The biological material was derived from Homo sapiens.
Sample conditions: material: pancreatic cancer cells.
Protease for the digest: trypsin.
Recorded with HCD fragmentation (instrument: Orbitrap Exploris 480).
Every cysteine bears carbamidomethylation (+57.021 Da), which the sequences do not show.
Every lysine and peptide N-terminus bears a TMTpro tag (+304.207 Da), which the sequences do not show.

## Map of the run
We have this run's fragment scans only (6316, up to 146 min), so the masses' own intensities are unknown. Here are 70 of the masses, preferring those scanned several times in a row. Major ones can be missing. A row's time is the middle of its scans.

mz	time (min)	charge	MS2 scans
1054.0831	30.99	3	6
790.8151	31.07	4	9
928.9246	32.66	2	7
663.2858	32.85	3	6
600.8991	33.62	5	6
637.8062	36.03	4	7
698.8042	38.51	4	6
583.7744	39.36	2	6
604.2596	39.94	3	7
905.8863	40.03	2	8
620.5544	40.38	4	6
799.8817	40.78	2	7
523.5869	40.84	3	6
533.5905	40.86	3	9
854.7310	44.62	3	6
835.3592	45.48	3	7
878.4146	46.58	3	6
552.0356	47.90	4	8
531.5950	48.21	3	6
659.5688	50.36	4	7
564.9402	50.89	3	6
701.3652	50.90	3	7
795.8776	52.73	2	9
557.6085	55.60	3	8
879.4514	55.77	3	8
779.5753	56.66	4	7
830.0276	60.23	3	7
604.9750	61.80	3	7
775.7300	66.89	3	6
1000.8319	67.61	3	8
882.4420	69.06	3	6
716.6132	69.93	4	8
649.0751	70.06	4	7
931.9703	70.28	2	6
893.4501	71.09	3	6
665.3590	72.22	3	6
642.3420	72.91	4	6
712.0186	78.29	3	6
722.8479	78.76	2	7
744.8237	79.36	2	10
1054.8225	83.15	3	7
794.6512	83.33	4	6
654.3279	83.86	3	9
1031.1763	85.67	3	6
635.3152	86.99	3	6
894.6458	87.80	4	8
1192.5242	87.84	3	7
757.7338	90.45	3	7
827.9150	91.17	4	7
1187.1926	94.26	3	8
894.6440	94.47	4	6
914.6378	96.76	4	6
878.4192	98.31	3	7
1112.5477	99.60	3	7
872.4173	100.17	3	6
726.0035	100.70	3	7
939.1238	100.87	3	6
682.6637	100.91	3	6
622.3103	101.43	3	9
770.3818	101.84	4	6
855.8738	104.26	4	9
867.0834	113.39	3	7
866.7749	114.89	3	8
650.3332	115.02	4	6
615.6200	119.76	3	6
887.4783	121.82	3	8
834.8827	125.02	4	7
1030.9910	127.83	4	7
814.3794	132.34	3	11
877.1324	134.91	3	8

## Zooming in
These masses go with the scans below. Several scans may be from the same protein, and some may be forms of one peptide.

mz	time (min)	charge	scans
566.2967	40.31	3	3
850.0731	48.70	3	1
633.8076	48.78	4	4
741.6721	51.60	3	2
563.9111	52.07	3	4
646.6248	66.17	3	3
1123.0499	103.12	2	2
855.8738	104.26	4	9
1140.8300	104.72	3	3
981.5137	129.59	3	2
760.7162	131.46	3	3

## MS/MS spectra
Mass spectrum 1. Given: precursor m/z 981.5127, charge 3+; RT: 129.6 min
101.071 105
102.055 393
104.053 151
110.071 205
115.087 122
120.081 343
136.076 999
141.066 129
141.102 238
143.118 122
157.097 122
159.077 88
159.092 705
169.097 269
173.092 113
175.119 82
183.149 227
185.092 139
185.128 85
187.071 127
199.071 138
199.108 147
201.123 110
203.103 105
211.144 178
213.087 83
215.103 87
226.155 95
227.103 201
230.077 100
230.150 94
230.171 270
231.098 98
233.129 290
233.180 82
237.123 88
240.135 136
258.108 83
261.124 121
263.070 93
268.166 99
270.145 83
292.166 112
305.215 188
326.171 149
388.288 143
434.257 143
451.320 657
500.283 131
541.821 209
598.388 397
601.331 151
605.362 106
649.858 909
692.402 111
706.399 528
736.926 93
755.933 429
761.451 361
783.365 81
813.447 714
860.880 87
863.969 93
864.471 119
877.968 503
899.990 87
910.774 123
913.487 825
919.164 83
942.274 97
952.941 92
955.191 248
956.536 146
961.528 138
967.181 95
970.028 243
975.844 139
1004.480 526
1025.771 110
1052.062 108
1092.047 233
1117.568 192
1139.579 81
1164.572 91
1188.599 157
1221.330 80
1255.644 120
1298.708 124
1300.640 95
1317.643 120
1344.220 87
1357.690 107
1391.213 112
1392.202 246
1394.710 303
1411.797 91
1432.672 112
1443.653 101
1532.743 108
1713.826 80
Candidates, best first:
1) ETKDTDIVDEAIY(ph)YFK (0.98)
Source protein: Actin-related protein 2/3 complex subunit 3 (ARPC3, O15145)
Ion assignments: 102.055: imm E, 120.081: imm F, 136.076: imm Y, 185.128: internal-AI, 215.103: internal-VD, 305.215: tag ion, 434.257: b1, 451.320: y1, 541.821: b4^2+, 598.388: y2, 649.858: b6^2+, 706.399: b7^2+, 755.933: b8^2+, 761.451: y3, 813.447: b9^2+, 877.968: b10^2+, 913.487: b11^2+, 970.028: b12^2+, 975.844: precursor-NH3^3+, 1004.480: y4, 1117.568: y5, 1164.572: b14-NH3^2+, 1188.599: y6, 1298.708: b6, 1317.643: y7, 1411.797: b7, 1432.672: y8

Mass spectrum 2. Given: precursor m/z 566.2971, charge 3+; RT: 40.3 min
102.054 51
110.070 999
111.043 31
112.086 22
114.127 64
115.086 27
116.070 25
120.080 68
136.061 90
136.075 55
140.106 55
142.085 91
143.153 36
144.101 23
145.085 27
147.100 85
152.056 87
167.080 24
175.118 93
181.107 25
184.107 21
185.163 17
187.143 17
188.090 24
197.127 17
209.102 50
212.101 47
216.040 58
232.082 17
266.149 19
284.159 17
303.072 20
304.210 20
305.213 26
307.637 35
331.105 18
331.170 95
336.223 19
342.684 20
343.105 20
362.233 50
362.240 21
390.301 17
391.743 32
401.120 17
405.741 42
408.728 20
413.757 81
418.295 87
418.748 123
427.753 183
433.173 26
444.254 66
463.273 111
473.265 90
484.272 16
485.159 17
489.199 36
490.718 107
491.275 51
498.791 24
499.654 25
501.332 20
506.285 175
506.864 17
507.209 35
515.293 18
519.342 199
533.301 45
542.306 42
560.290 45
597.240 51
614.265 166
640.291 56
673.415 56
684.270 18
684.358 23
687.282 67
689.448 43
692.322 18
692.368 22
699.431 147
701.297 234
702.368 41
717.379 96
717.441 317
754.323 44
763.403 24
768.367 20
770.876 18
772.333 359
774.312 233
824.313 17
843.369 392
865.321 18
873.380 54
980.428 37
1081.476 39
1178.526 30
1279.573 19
Candidates, best first:
1) LTPTHAASPVY(ph)R (0.99)
Source protein: Sorting nexin-33 (SNX33, Q8WV41)
Ion assignments: 110.070: imm H, 112.086: imm R-NH3, 136.075: imm Y, 175.118: y1, 181.107: internal-HA-CO, 197.127: internal-PV, 209.102: internal-HA, 216.040: imm Y(ph), 266.149: internal-SPV-H2O, 284.159: internal-SPV, 305.213: tag ion, 307.637: y4^2+, 343.105: internal-VY(ph), 390.301: a1, 401.120: y2-NH3, 418.295: b1, 418.748: b5-H2O^2+, 427.753: b5^2+, 463.273: b6^2+, 490.718: y8^2+, 498.791: b7^2+, 501.332: b2-H2O, 519.342: b2, 533.301: b8-H2O^2+, 542.306: b8^2+, 560.290: precursor-H2O^3+, 597.240: y4-NH3, 614.265: y4, 640.291: y11^2+, 684.270: y5-NH3, 689.448: a4, 699.431: b4-H2O, 701.297: y5, 717.441: b4, 754.323: y6-H2O, 772.333: y6, 843.369: y7, 980.428: y8, 1081.476: y9, 1178.526: y10, 1279.573: y11

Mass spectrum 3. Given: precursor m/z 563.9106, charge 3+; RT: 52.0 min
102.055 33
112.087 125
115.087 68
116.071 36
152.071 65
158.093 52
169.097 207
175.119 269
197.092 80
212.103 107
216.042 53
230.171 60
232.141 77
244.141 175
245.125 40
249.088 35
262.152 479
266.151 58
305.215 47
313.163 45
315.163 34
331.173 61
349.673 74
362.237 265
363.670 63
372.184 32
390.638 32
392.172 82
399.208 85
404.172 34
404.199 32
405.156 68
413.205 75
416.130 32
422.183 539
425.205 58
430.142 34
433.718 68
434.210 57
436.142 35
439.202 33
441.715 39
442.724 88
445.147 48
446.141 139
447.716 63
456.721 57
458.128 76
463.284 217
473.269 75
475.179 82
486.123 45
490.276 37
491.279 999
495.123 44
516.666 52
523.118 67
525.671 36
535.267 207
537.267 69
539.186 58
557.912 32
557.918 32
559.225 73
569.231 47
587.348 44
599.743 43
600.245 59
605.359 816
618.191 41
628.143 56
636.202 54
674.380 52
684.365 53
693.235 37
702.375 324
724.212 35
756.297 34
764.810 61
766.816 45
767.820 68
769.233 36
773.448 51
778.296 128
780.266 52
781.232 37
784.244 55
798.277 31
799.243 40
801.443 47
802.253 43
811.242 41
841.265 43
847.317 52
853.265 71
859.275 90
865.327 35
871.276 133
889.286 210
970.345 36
Candidates, best first: unknown

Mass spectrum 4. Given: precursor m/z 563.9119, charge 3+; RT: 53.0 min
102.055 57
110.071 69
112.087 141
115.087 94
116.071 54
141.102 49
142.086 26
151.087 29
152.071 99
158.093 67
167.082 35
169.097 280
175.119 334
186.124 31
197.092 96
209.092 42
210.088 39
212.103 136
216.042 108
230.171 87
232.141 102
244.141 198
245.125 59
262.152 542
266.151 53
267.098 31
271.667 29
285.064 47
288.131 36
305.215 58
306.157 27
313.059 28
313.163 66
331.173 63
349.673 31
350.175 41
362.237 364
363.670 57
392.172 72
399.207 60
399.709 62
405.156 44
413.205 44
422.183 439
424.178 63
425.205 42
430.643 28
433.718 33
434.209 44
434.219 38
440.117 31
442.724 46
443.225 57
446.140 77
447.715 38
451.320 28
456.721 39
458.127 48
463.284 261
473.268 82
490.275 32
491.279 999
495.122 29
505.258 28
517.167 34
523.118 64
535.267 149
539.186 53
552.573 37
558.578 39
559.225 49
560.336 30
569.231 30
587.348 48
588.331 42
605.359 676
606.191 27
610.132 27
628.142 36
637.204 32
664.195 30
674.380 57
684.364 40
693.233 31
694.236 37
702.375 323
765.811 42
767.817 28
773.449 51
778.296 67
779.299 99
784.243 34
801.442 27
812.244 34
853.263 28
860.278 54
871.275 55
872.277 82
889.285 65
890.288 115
Candidates, best first: unassigned

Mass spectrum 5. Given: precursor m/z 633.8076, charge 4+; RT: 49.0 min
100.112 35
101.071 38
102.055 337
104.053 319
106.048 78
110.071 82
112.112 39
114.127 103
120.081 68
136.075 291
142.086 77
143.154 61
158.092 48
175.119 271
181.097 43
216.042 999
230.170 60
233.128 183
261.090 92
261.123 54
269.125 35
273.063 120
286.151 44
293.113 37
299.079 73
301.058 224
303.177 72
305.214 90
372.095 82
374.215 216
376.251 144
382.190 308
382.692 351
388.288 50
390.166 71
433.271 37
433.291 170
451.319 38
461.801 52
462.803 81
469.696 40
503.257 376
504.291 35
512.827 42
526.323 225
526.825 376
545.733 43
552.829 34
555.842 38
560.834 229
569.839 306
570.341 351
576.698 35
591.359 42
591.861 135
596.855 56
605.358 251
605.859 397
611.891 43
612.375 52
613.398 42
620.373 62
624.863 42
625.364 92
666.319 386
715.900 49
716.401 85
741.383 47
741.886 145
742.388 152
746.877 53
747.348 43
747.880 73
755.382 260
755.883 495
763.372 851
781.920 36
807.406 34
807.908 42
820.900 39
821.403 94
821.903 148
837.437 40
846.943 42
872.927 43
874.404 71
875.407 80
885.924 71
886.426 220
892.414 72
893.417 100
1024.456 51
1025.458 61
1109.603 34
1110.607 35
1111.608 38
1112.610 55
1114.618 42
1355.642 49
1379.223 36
Candidates, best first:
1) AGKGESAGY(ph)MEPYEAQR (0.98)
Source protein: SH2 domain-containing adapter protein B (SHB, Q15464)
Ion assignments: 101.071: imm Q, 102.055: imm E, 104.053: imm M, 136.075: imm Y, 158.092: y1-NH3, 175.119: y1, 216.042: imm Y(ph), 233.128: internal-PY-CO, 261.090: internal-ME, 261.123: internal-PY, 273.063: internal-GY(ph)-CO, 286.151: y2-NH3, 293.113: internal-YE, 301.058: internal-GY(ph), 303.177: y2, 305.214: tag ion, 372.095: internal-AGY(ph), 374.215: y3, 376.251: b1, 382.190: y6^2+, 390.166: internal-EPY, 433.271: b2, 433.291: b3^2+, 461.801: b4^2+, 503.257: y4, 526.323: b5^2+, 560.834: b6-H2O^2+, 569.839: b6^2+, 570.341: b6^2+ isotope, 605.358: b7^2+, 624.863: b8-H2O^2+, 666.319: y5, 746.877: b9-NH3^2+, 755.382: b9^2+, 763.372: y6, 820.900: b10^2+, 874.404: y7-H2O, 892.414: y7

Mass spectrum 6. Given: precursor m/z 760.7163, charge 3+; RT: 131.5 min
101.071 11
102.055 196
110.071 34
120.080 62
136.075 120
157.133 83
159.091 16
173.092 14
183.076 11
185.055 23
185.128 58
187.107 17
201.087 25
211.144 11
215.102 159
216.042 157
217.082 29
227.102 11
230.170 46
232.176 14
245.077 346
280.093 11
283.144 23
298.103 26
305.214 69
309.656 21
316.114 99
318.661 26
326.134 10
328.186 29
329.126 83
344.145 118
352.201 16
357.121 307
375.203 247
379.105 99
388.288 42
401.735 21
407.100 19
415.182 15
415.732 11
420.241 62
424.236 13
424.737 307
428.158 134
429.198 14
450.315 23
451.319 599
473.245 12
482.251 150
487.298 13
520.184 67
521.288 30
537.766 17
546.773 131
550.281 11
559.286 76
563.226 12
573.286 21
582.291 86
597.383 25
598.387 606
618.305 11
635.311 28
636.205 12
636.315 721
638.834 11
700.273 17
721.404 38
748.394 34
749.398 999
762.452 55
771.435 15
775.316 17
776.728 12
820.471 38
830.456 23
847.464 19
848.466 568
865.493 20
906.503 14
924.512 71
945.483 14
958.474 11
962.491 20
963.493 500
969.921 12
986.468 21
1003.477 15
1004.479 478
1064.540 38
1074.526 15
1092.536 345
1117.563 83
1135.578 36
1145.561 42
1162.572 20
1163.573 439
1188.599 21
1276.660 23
Compared with scan 1, this peptide measures about 662.39 Da lighter. Recurring here: scan 1's y1, y2, y4, y5 and y6. Moved by the same mass: that scan's b6 to 636.315 (b3 here), b7 to 749.398 (b4 here).
Candidates, best first:
1) DTDIVDEAIY(ph)YFK (0.55)
2) DTDIVDEAIYY(ph)FK (0.45)
Source protein: Actin-related protein 2/3 complex subunit 3 (ARPC3, O15145)
Ion assignments (first sequence): 102.055: imm E, 120.080: imm F, 136.075: imm Y, 157.133: internal-AI-CO, 173.092: internal-EA-CO, 183.076: internal-EA-H2O, 185.128: internal-AI, 187.107: internal-VD-CO, 201.087: internal-EA, 215.102: internal-VD, 216.042: imm Y(ph), 217.082: internal-TD, 245.077: internal-DE, 298.103: internal-DEA-H2O, 305.214: tag ion, 316.114: internal-DEA, 326.134: internal-VDE-H2O, 328.186: internal-DIV, 329.126: internal-IY(ph)-CO, 344.145: internal-VDE, 357.121: internal-IY(ph), 379.105: internal-Y(ph)Y-CO, 407.100: internal-Y(ph)Y, 415.182: internal-VDEA, 420.241: b1, 428.158: internal-AIY(ph), 429.198: internal-DEAI, 451.319: y1, 520.184: internal-IY(ph)Y, 521.288: b2, 559.286: y5^2+, 598.387: y2, 618.305: b3-H2O, 636.315: b3, 721.404: a4, 749.398: b4, 820.471: a5, 830.456: b5-H2O, 848.466: b5, 945.483: b6-H2O, 963.493: b6, 986.468: y4-H2O, 1004.479: y4, 1064.540: a7, 1074.526: b7-H2O, 1092.536: b7, 1117.563: y5, 1135.578: a8, 1145.561: b8-H2O, 1163.573: b8, 1188.599: y6, 1276.660: b9

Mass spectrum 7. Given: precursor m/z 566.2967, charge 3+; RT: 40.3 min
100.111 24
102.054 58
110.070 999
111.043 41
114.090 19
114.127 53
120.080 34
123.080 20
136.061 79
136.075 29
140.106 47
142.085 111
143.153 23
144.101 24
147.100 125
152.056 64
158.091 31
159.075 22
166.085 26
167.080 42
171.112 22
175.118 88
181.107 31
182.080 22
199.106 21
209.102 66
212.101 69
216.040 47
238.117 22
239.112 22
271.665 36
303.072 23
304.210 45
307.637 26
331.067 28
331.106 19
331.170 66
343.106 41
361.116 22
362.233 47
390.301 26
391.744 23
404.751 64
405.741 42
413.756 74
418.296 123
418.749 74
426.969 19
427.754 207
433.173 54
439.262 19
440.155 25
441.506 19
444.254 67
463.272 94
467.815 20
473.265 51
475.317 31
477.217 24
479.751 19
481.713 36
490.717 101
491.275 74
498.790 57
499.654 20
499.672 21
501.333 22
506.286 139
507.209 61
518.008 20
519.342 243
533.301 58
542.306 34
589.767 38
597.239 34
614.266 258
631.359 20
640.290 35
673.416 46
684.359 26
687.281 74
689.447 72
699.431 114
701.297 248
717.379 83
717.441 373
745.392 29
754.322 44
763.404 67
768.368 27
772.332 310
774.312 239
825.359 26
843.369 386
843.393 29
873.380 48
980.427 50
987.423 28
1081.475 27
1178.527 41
The same precursor as scan 2 and at about the same time. Shared peaks include scan 2's y5, y6, y7, y8, y8^2+, y9, y10 and y11^2+.
Candidates, best first:
1) LTPTHAASPVY(ph)R (0.99)
Source protein: Sorting nexin-33 (SNX33, Q8WV41)
Ion assignments: 110.070: imm H, 136.075: imm Y, 158.091: y1-NH3, 159.075: internal-AS, 171.112: internal-TP-CO, 175.118: y1, 181.107: internal-HA-CO, 199.106: internal-TP, 209.102: internal-HA, 216.040: imm Y(ph), 239.112: internal-TH, 307.637: y4^2+, 343.106: internal-VY(ph), 390.301: a1, 418.296: b1, 418.749: b5-H2O^2+, 427.754: b5^2+, 440.155: internal-PVY(ph), 463.272: b6^2+, 481.713: y8-H2O^2+, 490.717: y8^2+, 498.790: b7^2+, 501.333: b2-H2O, 519.342: b2, 533.301: b8-H2O^2+, 542.306: b8^2+, 589.767: y10^2+, 597.239: y4-NH3, 614.266: y4, 631.359: b10-H2O^2+, 640.290: y11^2+, 689.447: a4, 699.431: b4-H2O, 701.297: y5, 717.441: b4, 754.322: y6-H2O, 772.332: y6, 825.359: y7-H2O, 843.369: y7, 980.427: y8, 1081.475: y9, 1178.527: y10

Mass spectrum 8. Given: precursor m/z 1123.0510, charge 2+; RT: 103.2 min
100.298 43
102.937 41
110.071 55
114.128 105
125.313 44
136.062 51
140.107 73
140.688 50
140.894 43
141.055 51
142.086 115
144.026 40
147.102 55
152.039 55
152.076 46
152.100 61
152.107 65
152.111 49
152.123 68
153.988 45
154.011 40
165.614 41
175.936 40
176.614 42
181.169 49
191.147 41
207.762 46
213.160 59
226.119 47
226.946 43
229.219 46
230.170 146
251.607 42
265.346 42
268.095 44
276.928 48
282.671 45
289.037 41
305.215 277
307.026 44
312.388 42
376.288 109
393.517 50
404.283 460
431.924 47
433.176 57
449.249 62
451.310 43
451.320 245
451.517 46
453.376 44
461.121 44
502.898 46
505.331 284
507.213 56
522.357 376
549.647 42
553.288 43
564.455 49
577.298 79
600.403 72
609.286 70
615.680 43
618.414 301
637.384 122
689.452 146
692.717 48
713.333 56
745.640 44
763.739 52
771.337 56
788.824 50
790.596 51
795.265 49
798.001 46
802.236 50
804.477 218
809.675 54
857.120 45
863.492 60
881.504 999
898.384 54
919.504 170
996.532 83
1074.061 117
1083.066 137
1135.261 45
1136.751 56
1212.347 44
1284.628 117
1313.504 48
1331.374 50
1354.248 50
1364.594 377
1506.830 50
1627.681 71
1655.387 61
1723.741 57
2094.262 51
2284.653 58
Candidates, best first:
1) VTIADDY(ph)SDPFDAK (0.99)
Source protein: SH2 domain-containing adapter protein B (SHB, Q15464)
Ion assignments: 305.215: tag ion, 376.288: a1, 404.283: b1, 451.320: y1, 505.331: b2, 522.357: y2, 600.403: b3-H2O, 618.414: b3, 637.384: y3, 689.452: b4, 804.477: b5, 863.492: y5-H2O, 881.504: y5, 919.504: b6, 996.532: y6, 1074.061: precursor-H3PO4^2+, 1364.594: b9, 1627.681: y11, 1723.741: b12

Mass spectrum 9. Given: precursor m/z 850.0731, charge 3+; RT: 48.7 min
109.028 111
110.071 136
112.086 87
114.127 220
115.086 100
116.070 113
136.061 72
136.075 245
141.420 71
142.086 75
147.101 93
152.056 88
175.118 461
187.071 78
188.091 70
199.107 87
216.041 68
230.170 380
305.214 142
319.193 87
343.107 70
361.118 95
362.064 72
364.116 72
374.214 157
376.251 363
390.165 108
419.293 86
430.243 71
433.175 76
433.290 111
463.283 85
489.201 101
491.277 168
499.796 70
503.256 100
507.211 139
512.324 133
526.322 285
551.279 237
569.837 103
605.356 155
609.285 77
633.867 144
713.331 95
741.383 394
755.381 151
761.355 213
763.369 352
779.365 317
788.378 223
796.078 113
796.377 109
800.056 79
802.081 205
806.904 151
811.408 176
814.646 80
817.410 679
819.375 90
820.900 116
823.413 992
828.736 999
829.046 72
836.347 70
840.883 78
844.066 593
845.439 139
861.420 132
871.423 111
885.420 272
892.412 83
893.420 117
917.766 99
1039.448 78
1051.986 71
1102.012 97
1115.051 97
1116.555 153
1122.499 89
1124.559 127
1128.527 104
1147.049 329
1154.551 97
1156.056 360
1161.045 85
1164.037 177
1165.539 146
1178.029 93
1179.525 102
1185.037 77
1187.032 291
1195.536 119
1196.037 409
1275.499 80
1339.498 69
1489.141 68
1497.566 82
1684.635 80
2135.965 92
Relative to scan 5, this peptide measures about 16.00 Da heavier. The peaks in common include scan 5's b6^2+, b7^2+, b9^2+, y1, y3, y4, y6 and y7.
Candidates, best first:
1) AGKGESAGY(ph)M(ox)EPYEAQR (0.99)
Source protein: SH2 domain-containing adapter protein B (SHB, Q15464)
Ion assignments: 112.086: imm R-NH3, 136.075: imm Y, 175.118: y1, 216.041: imm Y(ph), 305.214: tag ion, 374.214: y3, 376.251: b1, 390.165: internal-EPY, 433.290: b3^2+, 503.256: y4, 526.322: b5^2+, 569.837: b6^2+, 605.356: b7^2+, 633.867: b8^2+, 755.381: b9^2+, 763.369: y6, 817.410: precursor-H3PO4^3+, 828.736: precursor-CH4SO^3+, 844.066: precursor-H2O^3+, 892.412: y7, 893.420: b11^2+, 1039.448: y8, 1275.499: y10-CH4SO, 1339.498: y10, 1497.566: y12

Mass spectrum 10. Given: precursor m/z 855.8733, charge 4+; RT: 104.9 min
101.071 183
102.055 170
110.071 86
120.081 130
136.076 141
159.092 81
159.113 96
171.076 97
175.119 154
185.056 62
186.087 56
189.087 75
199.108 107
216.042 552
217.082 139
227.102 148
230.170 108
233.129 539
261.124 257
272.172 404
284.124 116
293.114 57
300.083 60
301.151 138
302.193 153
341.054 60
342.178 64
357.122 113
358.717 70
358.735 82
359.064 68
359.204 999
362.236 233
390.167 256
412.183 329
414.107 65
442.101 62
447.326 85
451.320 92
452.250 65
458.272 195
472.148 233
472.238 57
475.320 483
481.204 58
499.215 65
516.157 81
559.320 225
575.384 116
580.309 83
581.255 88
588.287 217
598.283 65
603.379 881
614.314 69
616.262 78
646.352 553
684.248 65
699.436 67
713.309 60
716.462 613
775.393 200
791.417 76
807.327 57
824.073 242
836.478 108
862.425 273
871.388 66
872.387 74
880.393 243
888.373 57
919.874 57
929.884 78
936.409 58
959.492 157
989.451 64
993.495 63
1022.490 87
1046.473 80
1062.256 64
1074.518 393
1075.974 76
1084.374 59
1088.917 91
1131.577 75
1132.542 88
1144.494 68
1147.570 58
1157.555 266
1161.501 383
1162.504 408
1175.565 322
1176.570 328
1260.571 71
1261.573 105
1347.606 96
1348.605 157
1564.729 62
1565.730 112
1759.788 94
Candidates, best first:
1) GIQLY(ph)DTPYEPEGQSVDS(ph)DSESTVSPR (0.98)
Source protein: SH2 domain-containing adapter protein B (SHB, Q15464)
Ion assignments: 101.071: imm Q, 102.055: imm E, 136.076: imm Y, 171.076: internal-ST-H2O, 175.119: y1, 186.087: internal-GQ, 189.087: internal-ST, 199.108: internal-TP, 216.042: imm Y(ph), 217.082: internal-DT, 227.102: internal-EP, 233.129: internal-PY-CO, 261.124: internal-PY, 272.172: y2, 284.124: internal-PEG, 293.114: internal-YE, 342.178: y3-NH3, 357.122: internal-LY(ph), 359.064: internal-Y(ph)D, 359.204: y3, 362.236: b1, 390.167: internal-PYE, 412.183: internal-PEGQ, 447.326: a2, 458.272: y4, 472.148: internal-LY(ph)D, 475.320: b2, 499.215: internal-PEGQS, 559.320: y5, 575.384: a3, 581.255: y11-H3PO4^2+, 598.283: internal-PEGQSV, 603.379: b3, 616.262: internal-PYEPE, 646.352: y6, 699.436: b4-NH3, 716.462: b4, 775.393: y7, 807.327: y15-NH3^2+, 862.425: y8, 919.874: y17-H2O^2+, 959.492: b5, 1046.473: y10-H3PO4, 1074.518: b6, 1147.570: a7, 1157.555: b7-H2O, 1161.501: y11-H3PO4, 1162.504: y11-H3PO4 isotope, 1175.565: b7, 1176.570: b7 isotope, 1260.571: y12-H3PO4, 1261.573: y12-H3PO4 isotope, 1347.606: y13-H3PO4, 1348.605: y13-H3PO4 isotope, 1564.729: b10, 1565.730: b10 isotope

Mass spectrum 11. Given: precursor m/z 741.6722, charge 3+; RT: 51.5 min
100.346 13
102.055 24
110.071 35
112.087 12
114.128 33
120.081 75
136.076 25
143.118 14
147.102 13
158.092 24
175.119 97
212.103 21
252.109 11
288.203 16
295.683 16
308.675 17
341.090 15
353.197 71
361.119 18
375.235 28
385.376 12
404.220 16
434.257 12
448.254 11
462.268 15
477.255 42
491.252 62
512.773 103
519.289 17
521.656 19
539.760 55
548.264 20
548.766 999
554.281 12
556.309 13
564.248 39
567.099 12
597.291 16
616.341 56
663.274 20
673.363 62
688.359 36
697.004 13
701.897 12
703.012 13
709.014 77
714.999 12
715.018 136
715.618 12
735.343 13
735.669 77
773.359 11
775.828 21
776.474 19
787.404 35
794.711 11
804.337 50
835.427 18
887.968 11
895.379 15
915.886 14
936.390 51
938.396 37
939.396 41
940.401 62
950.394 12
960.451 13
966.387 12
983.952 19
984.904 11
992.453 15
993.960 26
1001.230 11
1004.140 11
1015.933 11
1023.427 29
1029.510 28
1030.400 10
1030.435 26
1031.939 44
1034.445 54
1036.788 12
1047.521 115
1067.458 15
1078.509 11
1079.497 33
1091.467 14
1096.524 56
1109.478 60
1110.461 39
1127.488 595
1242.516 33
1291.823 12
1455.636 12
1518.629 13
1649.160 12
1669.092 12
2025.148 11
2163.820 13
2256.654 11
Candidates, best first:
1) ERDFEDPY(ph)NGPGSSLR (0.99)
Source protein: SH2 domain-containing adapter protein B (SHB, Q15464)
Ion assignments: 102.055: imm E, 112.087: imm R-NH3, 120.081: imm F, 136.076: imm Y, 158.092: y1-NH3, 175.119: y1, 212.103: internal-GPG, 288.203: y2, 295.683: b2^2+, 308.675: y6^2+, 341.090: internal-PY(ph), 353.197: b3^2+, 375.235: y3, 434.257: b1, 462.268: y4, 491.252: b5^2+, 519.289: y5, 539.760: b6-H2O^2+, 548.766: b6^2+, 564.248: y10^2+, 597.291: b7^2+, 616.341: y6, 673.363: y7, 688.359: b3-NH3, 709.014: precursor-H3PO4^3+, 735.669: precursor-H2O^3+, 775.828: b9^2+, 787.404: y8, 804.337: b10^2+, 835.427: b4-NH3, 895.379: y15^2+, 915.886: b13-H2O^2+, 1030.435: y9, 1078.509: b6-H2O, 1079.497: b6-NH3, 1096.524: b6, 1109.478: y10-H2O, 1110.461: y10-NH3, 1127.488: y10, 1242.516: y11, 1518.629: y13

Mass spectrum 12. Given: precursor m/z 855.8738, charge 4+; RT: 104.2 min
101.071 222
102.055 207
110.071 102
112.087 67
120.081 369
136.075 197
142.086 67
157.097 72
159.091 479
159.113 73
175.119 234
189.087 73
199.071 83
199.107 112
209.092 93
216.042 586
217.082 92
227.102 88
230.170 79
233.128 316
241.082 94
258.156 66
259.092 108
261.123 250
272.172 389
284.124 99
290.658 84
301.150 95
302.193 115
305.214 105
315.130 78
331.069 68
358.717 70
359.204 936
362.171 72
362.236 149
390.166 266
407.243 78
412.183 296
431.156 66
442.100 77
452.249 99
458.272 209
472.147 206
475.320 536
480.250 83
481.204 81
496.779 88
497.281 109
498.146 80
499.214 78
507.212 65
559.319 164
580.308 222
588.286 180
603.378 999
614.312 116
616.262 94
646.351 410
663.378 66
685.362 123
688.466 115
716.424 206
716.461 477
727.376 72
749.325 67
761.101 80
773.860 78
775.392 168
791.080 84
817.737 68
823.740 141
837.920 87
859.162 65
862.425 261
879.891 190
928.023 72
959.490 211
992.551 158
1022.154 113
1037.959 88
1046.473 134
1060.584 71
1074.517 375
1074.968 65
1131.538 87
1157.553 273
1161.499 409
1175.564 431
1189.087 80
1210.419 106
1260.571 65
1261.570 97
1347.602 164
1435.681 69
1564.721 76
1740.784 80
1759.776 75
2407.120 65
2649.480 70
Same precursor as scan 10. Recurring here: that scan's y1, y2, y3, y4, y5, y6, y7 and y8.
Candidates, best first:
1) GIQLY(ph)DTPYEPEGQSVDS(ph)DSESTVSPR (0.98)
Source protein: SH2 domain-containing adapter protein B (SHB, Q15464)
Ion assignments: 101.071: imm Q, 102.055: imm E, 112.087: imm R-NH3, 136.075: imm Y, 175.119: y1, 189.087: internal-ST, 199.071: internal-DT-H2O, 199.107: internal-TP, 209.092: internal-EP-H2O, 216.042: imm Y(ph), 217.082: internal-DT, 227.102: internal-EP, 233.128: internal-PY-CO, 261.123: internal-PY, 272.172: y2, 284.124: internal-PEG, 305.214: tag ion, 315.130: internal-EGQ, 359.204: y3, 362.171: internal-TPY, 362.236: b1, 390.166: internal-PYE, 412.183: internal-PEGQ, 458.272: y4, 472.147: internal-LY(ph)D, 475.320: b2, 499.214: internal-PEGQS, 559.319: y5, 603.378: b3, 616.262: internal-PYEPE, 646.351: y6, 688.466: a4, 716.461: b4, 775.392: y7, 862.425: y8, 879.891: y17-H3PO4^2+, 959.490: b5, 1046.473: y10-H3PO4, 1074.517: b6, 1157.553: b7-H2O, 1161.499: y11-H3PO4, 1175.564: b7, 1260.571: y12-H3PO4, 1261.570: y12-H3PO4 isotope, 1347.602: y13-H3PO4, 1435.681: b9, 1564.721: b10

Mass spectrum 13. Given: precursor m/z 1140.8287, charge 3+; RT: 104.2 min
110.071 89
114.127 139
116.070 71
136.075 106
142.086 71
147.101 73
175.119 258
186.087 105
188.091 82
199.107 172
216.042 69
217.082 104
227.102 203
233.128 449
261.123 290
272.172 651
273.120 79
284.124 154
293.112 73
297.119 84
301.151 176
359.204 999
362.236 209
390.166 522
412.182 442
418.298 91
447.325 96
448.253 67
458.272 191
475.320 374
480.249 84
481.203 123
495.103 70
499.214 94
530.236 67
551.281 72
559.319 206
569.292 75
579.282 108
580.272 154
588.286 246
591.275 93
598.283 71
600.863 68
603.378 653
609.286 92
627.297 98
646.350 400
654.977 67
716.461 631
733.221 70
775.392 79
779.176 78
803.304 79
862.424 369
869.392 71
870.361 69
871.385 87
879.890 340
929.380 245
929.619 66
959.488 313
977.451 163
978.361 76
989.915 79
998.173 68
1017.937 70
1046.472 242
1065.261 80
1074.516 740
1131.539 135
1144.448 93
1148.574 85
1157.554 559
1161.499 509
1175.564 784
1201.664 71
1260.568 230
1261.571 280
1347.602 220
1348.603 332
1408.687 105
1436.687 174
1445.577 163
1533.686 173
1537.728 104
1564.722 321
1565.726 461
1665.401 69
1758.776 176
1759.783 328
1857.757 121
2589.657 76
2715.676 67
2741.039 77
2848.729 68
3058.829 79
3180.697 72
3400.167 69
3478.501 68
The same neutral mass as scan 10, in a different charge state. Shared peaks include scan 10's y1, y2, y3, y4, y5, y6, y7 and y8.
Candidates, best first:
1) GIQLY(ph)DTPYEPEGQSVDS(ph)DSESTVSPR (0.99)
Source protein: SH2 domain-containing adapter protein B (SHB, Q15464)
Ion assignments: 136.075: imm Y, 175.119: y1, 186.087: internal-GQ, 199.107: internal-TP, 216.042: imm Y(ph), 217.082: internal-DT, 227.102: internal-EP, 233.128: internal-PY-CO, 261.123: internal-PY, 272.172: y2, 273.120: internal-GQS, 284.124: internal-PEG, 293.112: internal-YE, 359.204: y3, 362.236: b1, 390.166: internal-PYE, 412.182: internal-PEGQ, 447.325: a2, 458.272: y4, 475.320: b2, 499.214: internal-PEGQS, 559.319: y5, 598.283: internal-PEGQSV, 603.378: b3, 646.350: y6, 716.461: b4, 775.392: y7, 862.424: y8, 879.890: y17-H3PO4^2+, 959.488: b5, 977.451: y9, 1046.472: y10-H3PO4, 1074.516: b6, 1144.448: y10, 1157.554: b7-H2O, 1161.499: y11-H3PO4, 1175.564: b7, 1260.568: y12-H3PO4, 1261.571: y12-H3PO4 isotope, 1347.602: y13-H3PO4, 1348.603: y13-H3PO4 isotope, 1445.577: y13, 1564.722: b10, 1565.726: b10 isotope, 1758.776: y17-H3PO4, 1759.783: y17-H3PO4 isotope

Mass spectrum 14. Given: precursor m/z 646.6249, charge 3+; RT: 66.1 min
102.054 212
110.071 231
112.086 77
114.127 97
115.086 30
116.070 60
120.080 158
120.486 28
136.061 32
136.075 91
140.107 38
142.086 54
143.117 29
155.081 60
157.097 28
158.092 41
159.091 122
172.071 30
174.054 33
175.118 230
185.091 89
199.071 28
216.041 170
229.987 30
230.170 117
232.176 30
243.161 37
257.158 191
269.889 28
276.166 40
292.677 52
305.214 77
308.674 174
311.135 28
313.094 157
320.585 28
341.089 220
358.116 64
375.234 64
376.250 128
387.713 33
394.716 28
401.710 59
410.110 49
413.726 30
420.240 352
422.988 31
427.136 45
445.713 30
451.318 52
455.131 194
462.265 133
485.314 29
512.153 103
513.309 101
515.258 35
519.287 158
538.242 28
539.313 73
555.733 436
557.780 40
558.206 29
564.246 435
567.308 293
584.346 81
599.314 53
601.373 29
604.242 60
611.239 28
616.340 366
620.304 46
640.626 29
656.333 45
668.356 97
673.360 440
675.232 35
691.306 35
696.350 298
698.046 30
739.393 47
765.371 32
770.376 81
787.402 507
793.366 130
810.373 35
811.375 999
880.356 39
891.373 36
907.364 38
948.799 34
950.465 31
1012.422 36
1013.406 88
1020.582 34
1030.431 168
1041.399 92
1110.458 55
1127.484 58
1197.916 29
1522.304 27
Relative to scan 11, this peptide measures about 285.14 Da lighter. The peaks in common include scan 11's y5, y6, y6^2+, y7, y8, y9, y10 and y10^2+. Shifted by that mass: scan 11's b6 to 811.375 (b4 here).
Candidates, best first:
1) DFEDPY(ph)NGPGSSLR (0.99)
Source protein: SH2 domain-containing adapter protein B (SHB, Q15464)
Ion assignments: 102.054: imm E, 112.086: imm R-NH3, 120.080: imm F, 136.075: imm Y, 155.081: internal-GP, 158.092: y1-NH3, 172.071: internal-NG, 175.118: y1, 216.041: imm Y(ph), 305.214: tag ion, 308.674: y6^2+, 313.094: internal-PY(ph)-CO, 341.089: internal-PY(ph), 375.234: y3, 420.240: b1, 455.131: internal-PY(ph)N, 462.265: y4, 512.153: internal-PY(ph)NG, 519.287: y5, 539.313: a2, 555.733: y10-NH3^2+, 564.246: y10^2+, 567.308: b2, 599.314: y6-NH3, 616.340: y6, 640.626: precursor-H2O^3+, 656.333: y7-NH3, 668.356: a3, 673.360: y7, 696.350: b3, 770.376: y8-NH3, 787.402: y8, 793.366: b4-H2O, 811.375: b4, 1012.422: y9-H2O, 1013.406: y9-NH3, 1030.431: y9, 1110.458: y10-NH3, 1127.484: y10

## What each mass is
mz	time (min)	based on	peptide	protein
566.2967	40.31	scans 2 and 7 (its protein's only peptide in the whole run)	LTPTHAASPVY(ph)R	SNX33 (rests on one peptide)
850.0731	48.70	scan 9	AGKGESAGY(ph)M(ox)EPYEAQR	SHB
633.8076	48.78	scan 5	AGKGESAGY(ph)MEPYEAQR	SHB
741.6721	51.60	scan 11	ERDFEDPY(ph)NGPGSSLR	SHB
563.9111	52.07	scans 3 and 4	not assigned	-
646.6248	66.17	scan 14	DFEDPY(ph)NGPGSSLR	SHB
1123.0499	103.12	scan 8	VTIADDY(ph)SDPFDAK	SHB
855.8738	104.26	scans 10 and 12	GIQLY(ph)DTPYEPEGQSVDS(ph)DSESTVSPR	SHB
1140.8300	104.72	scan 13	GIQLY(ph)DTPYEPEGQSVDS(ph)DSESTVSPR	SHB
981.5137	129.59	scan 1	ETKDTDIVDEAIY(ph)YFK	ARPC3
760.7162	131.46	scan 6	DTDIVDEAIY(ph)YFK (site uncertain)	ARPC3

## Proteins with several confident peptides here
- Scans 1 and 6: 2 peptides of Actin-related protein 2/3 complex subunit 3 (ARPC3, O15145). These scans cover residues 35-50 of its 178 residues.
- Scans 5, 8, 9, 10, 11, 12, 13 and 14: 5 peptides of SH2 domain-containing adapter protein B (SHB, Q15464). These scans cover residues 89-104, 240-253, 260-276 and 293-319 of its 509 residues.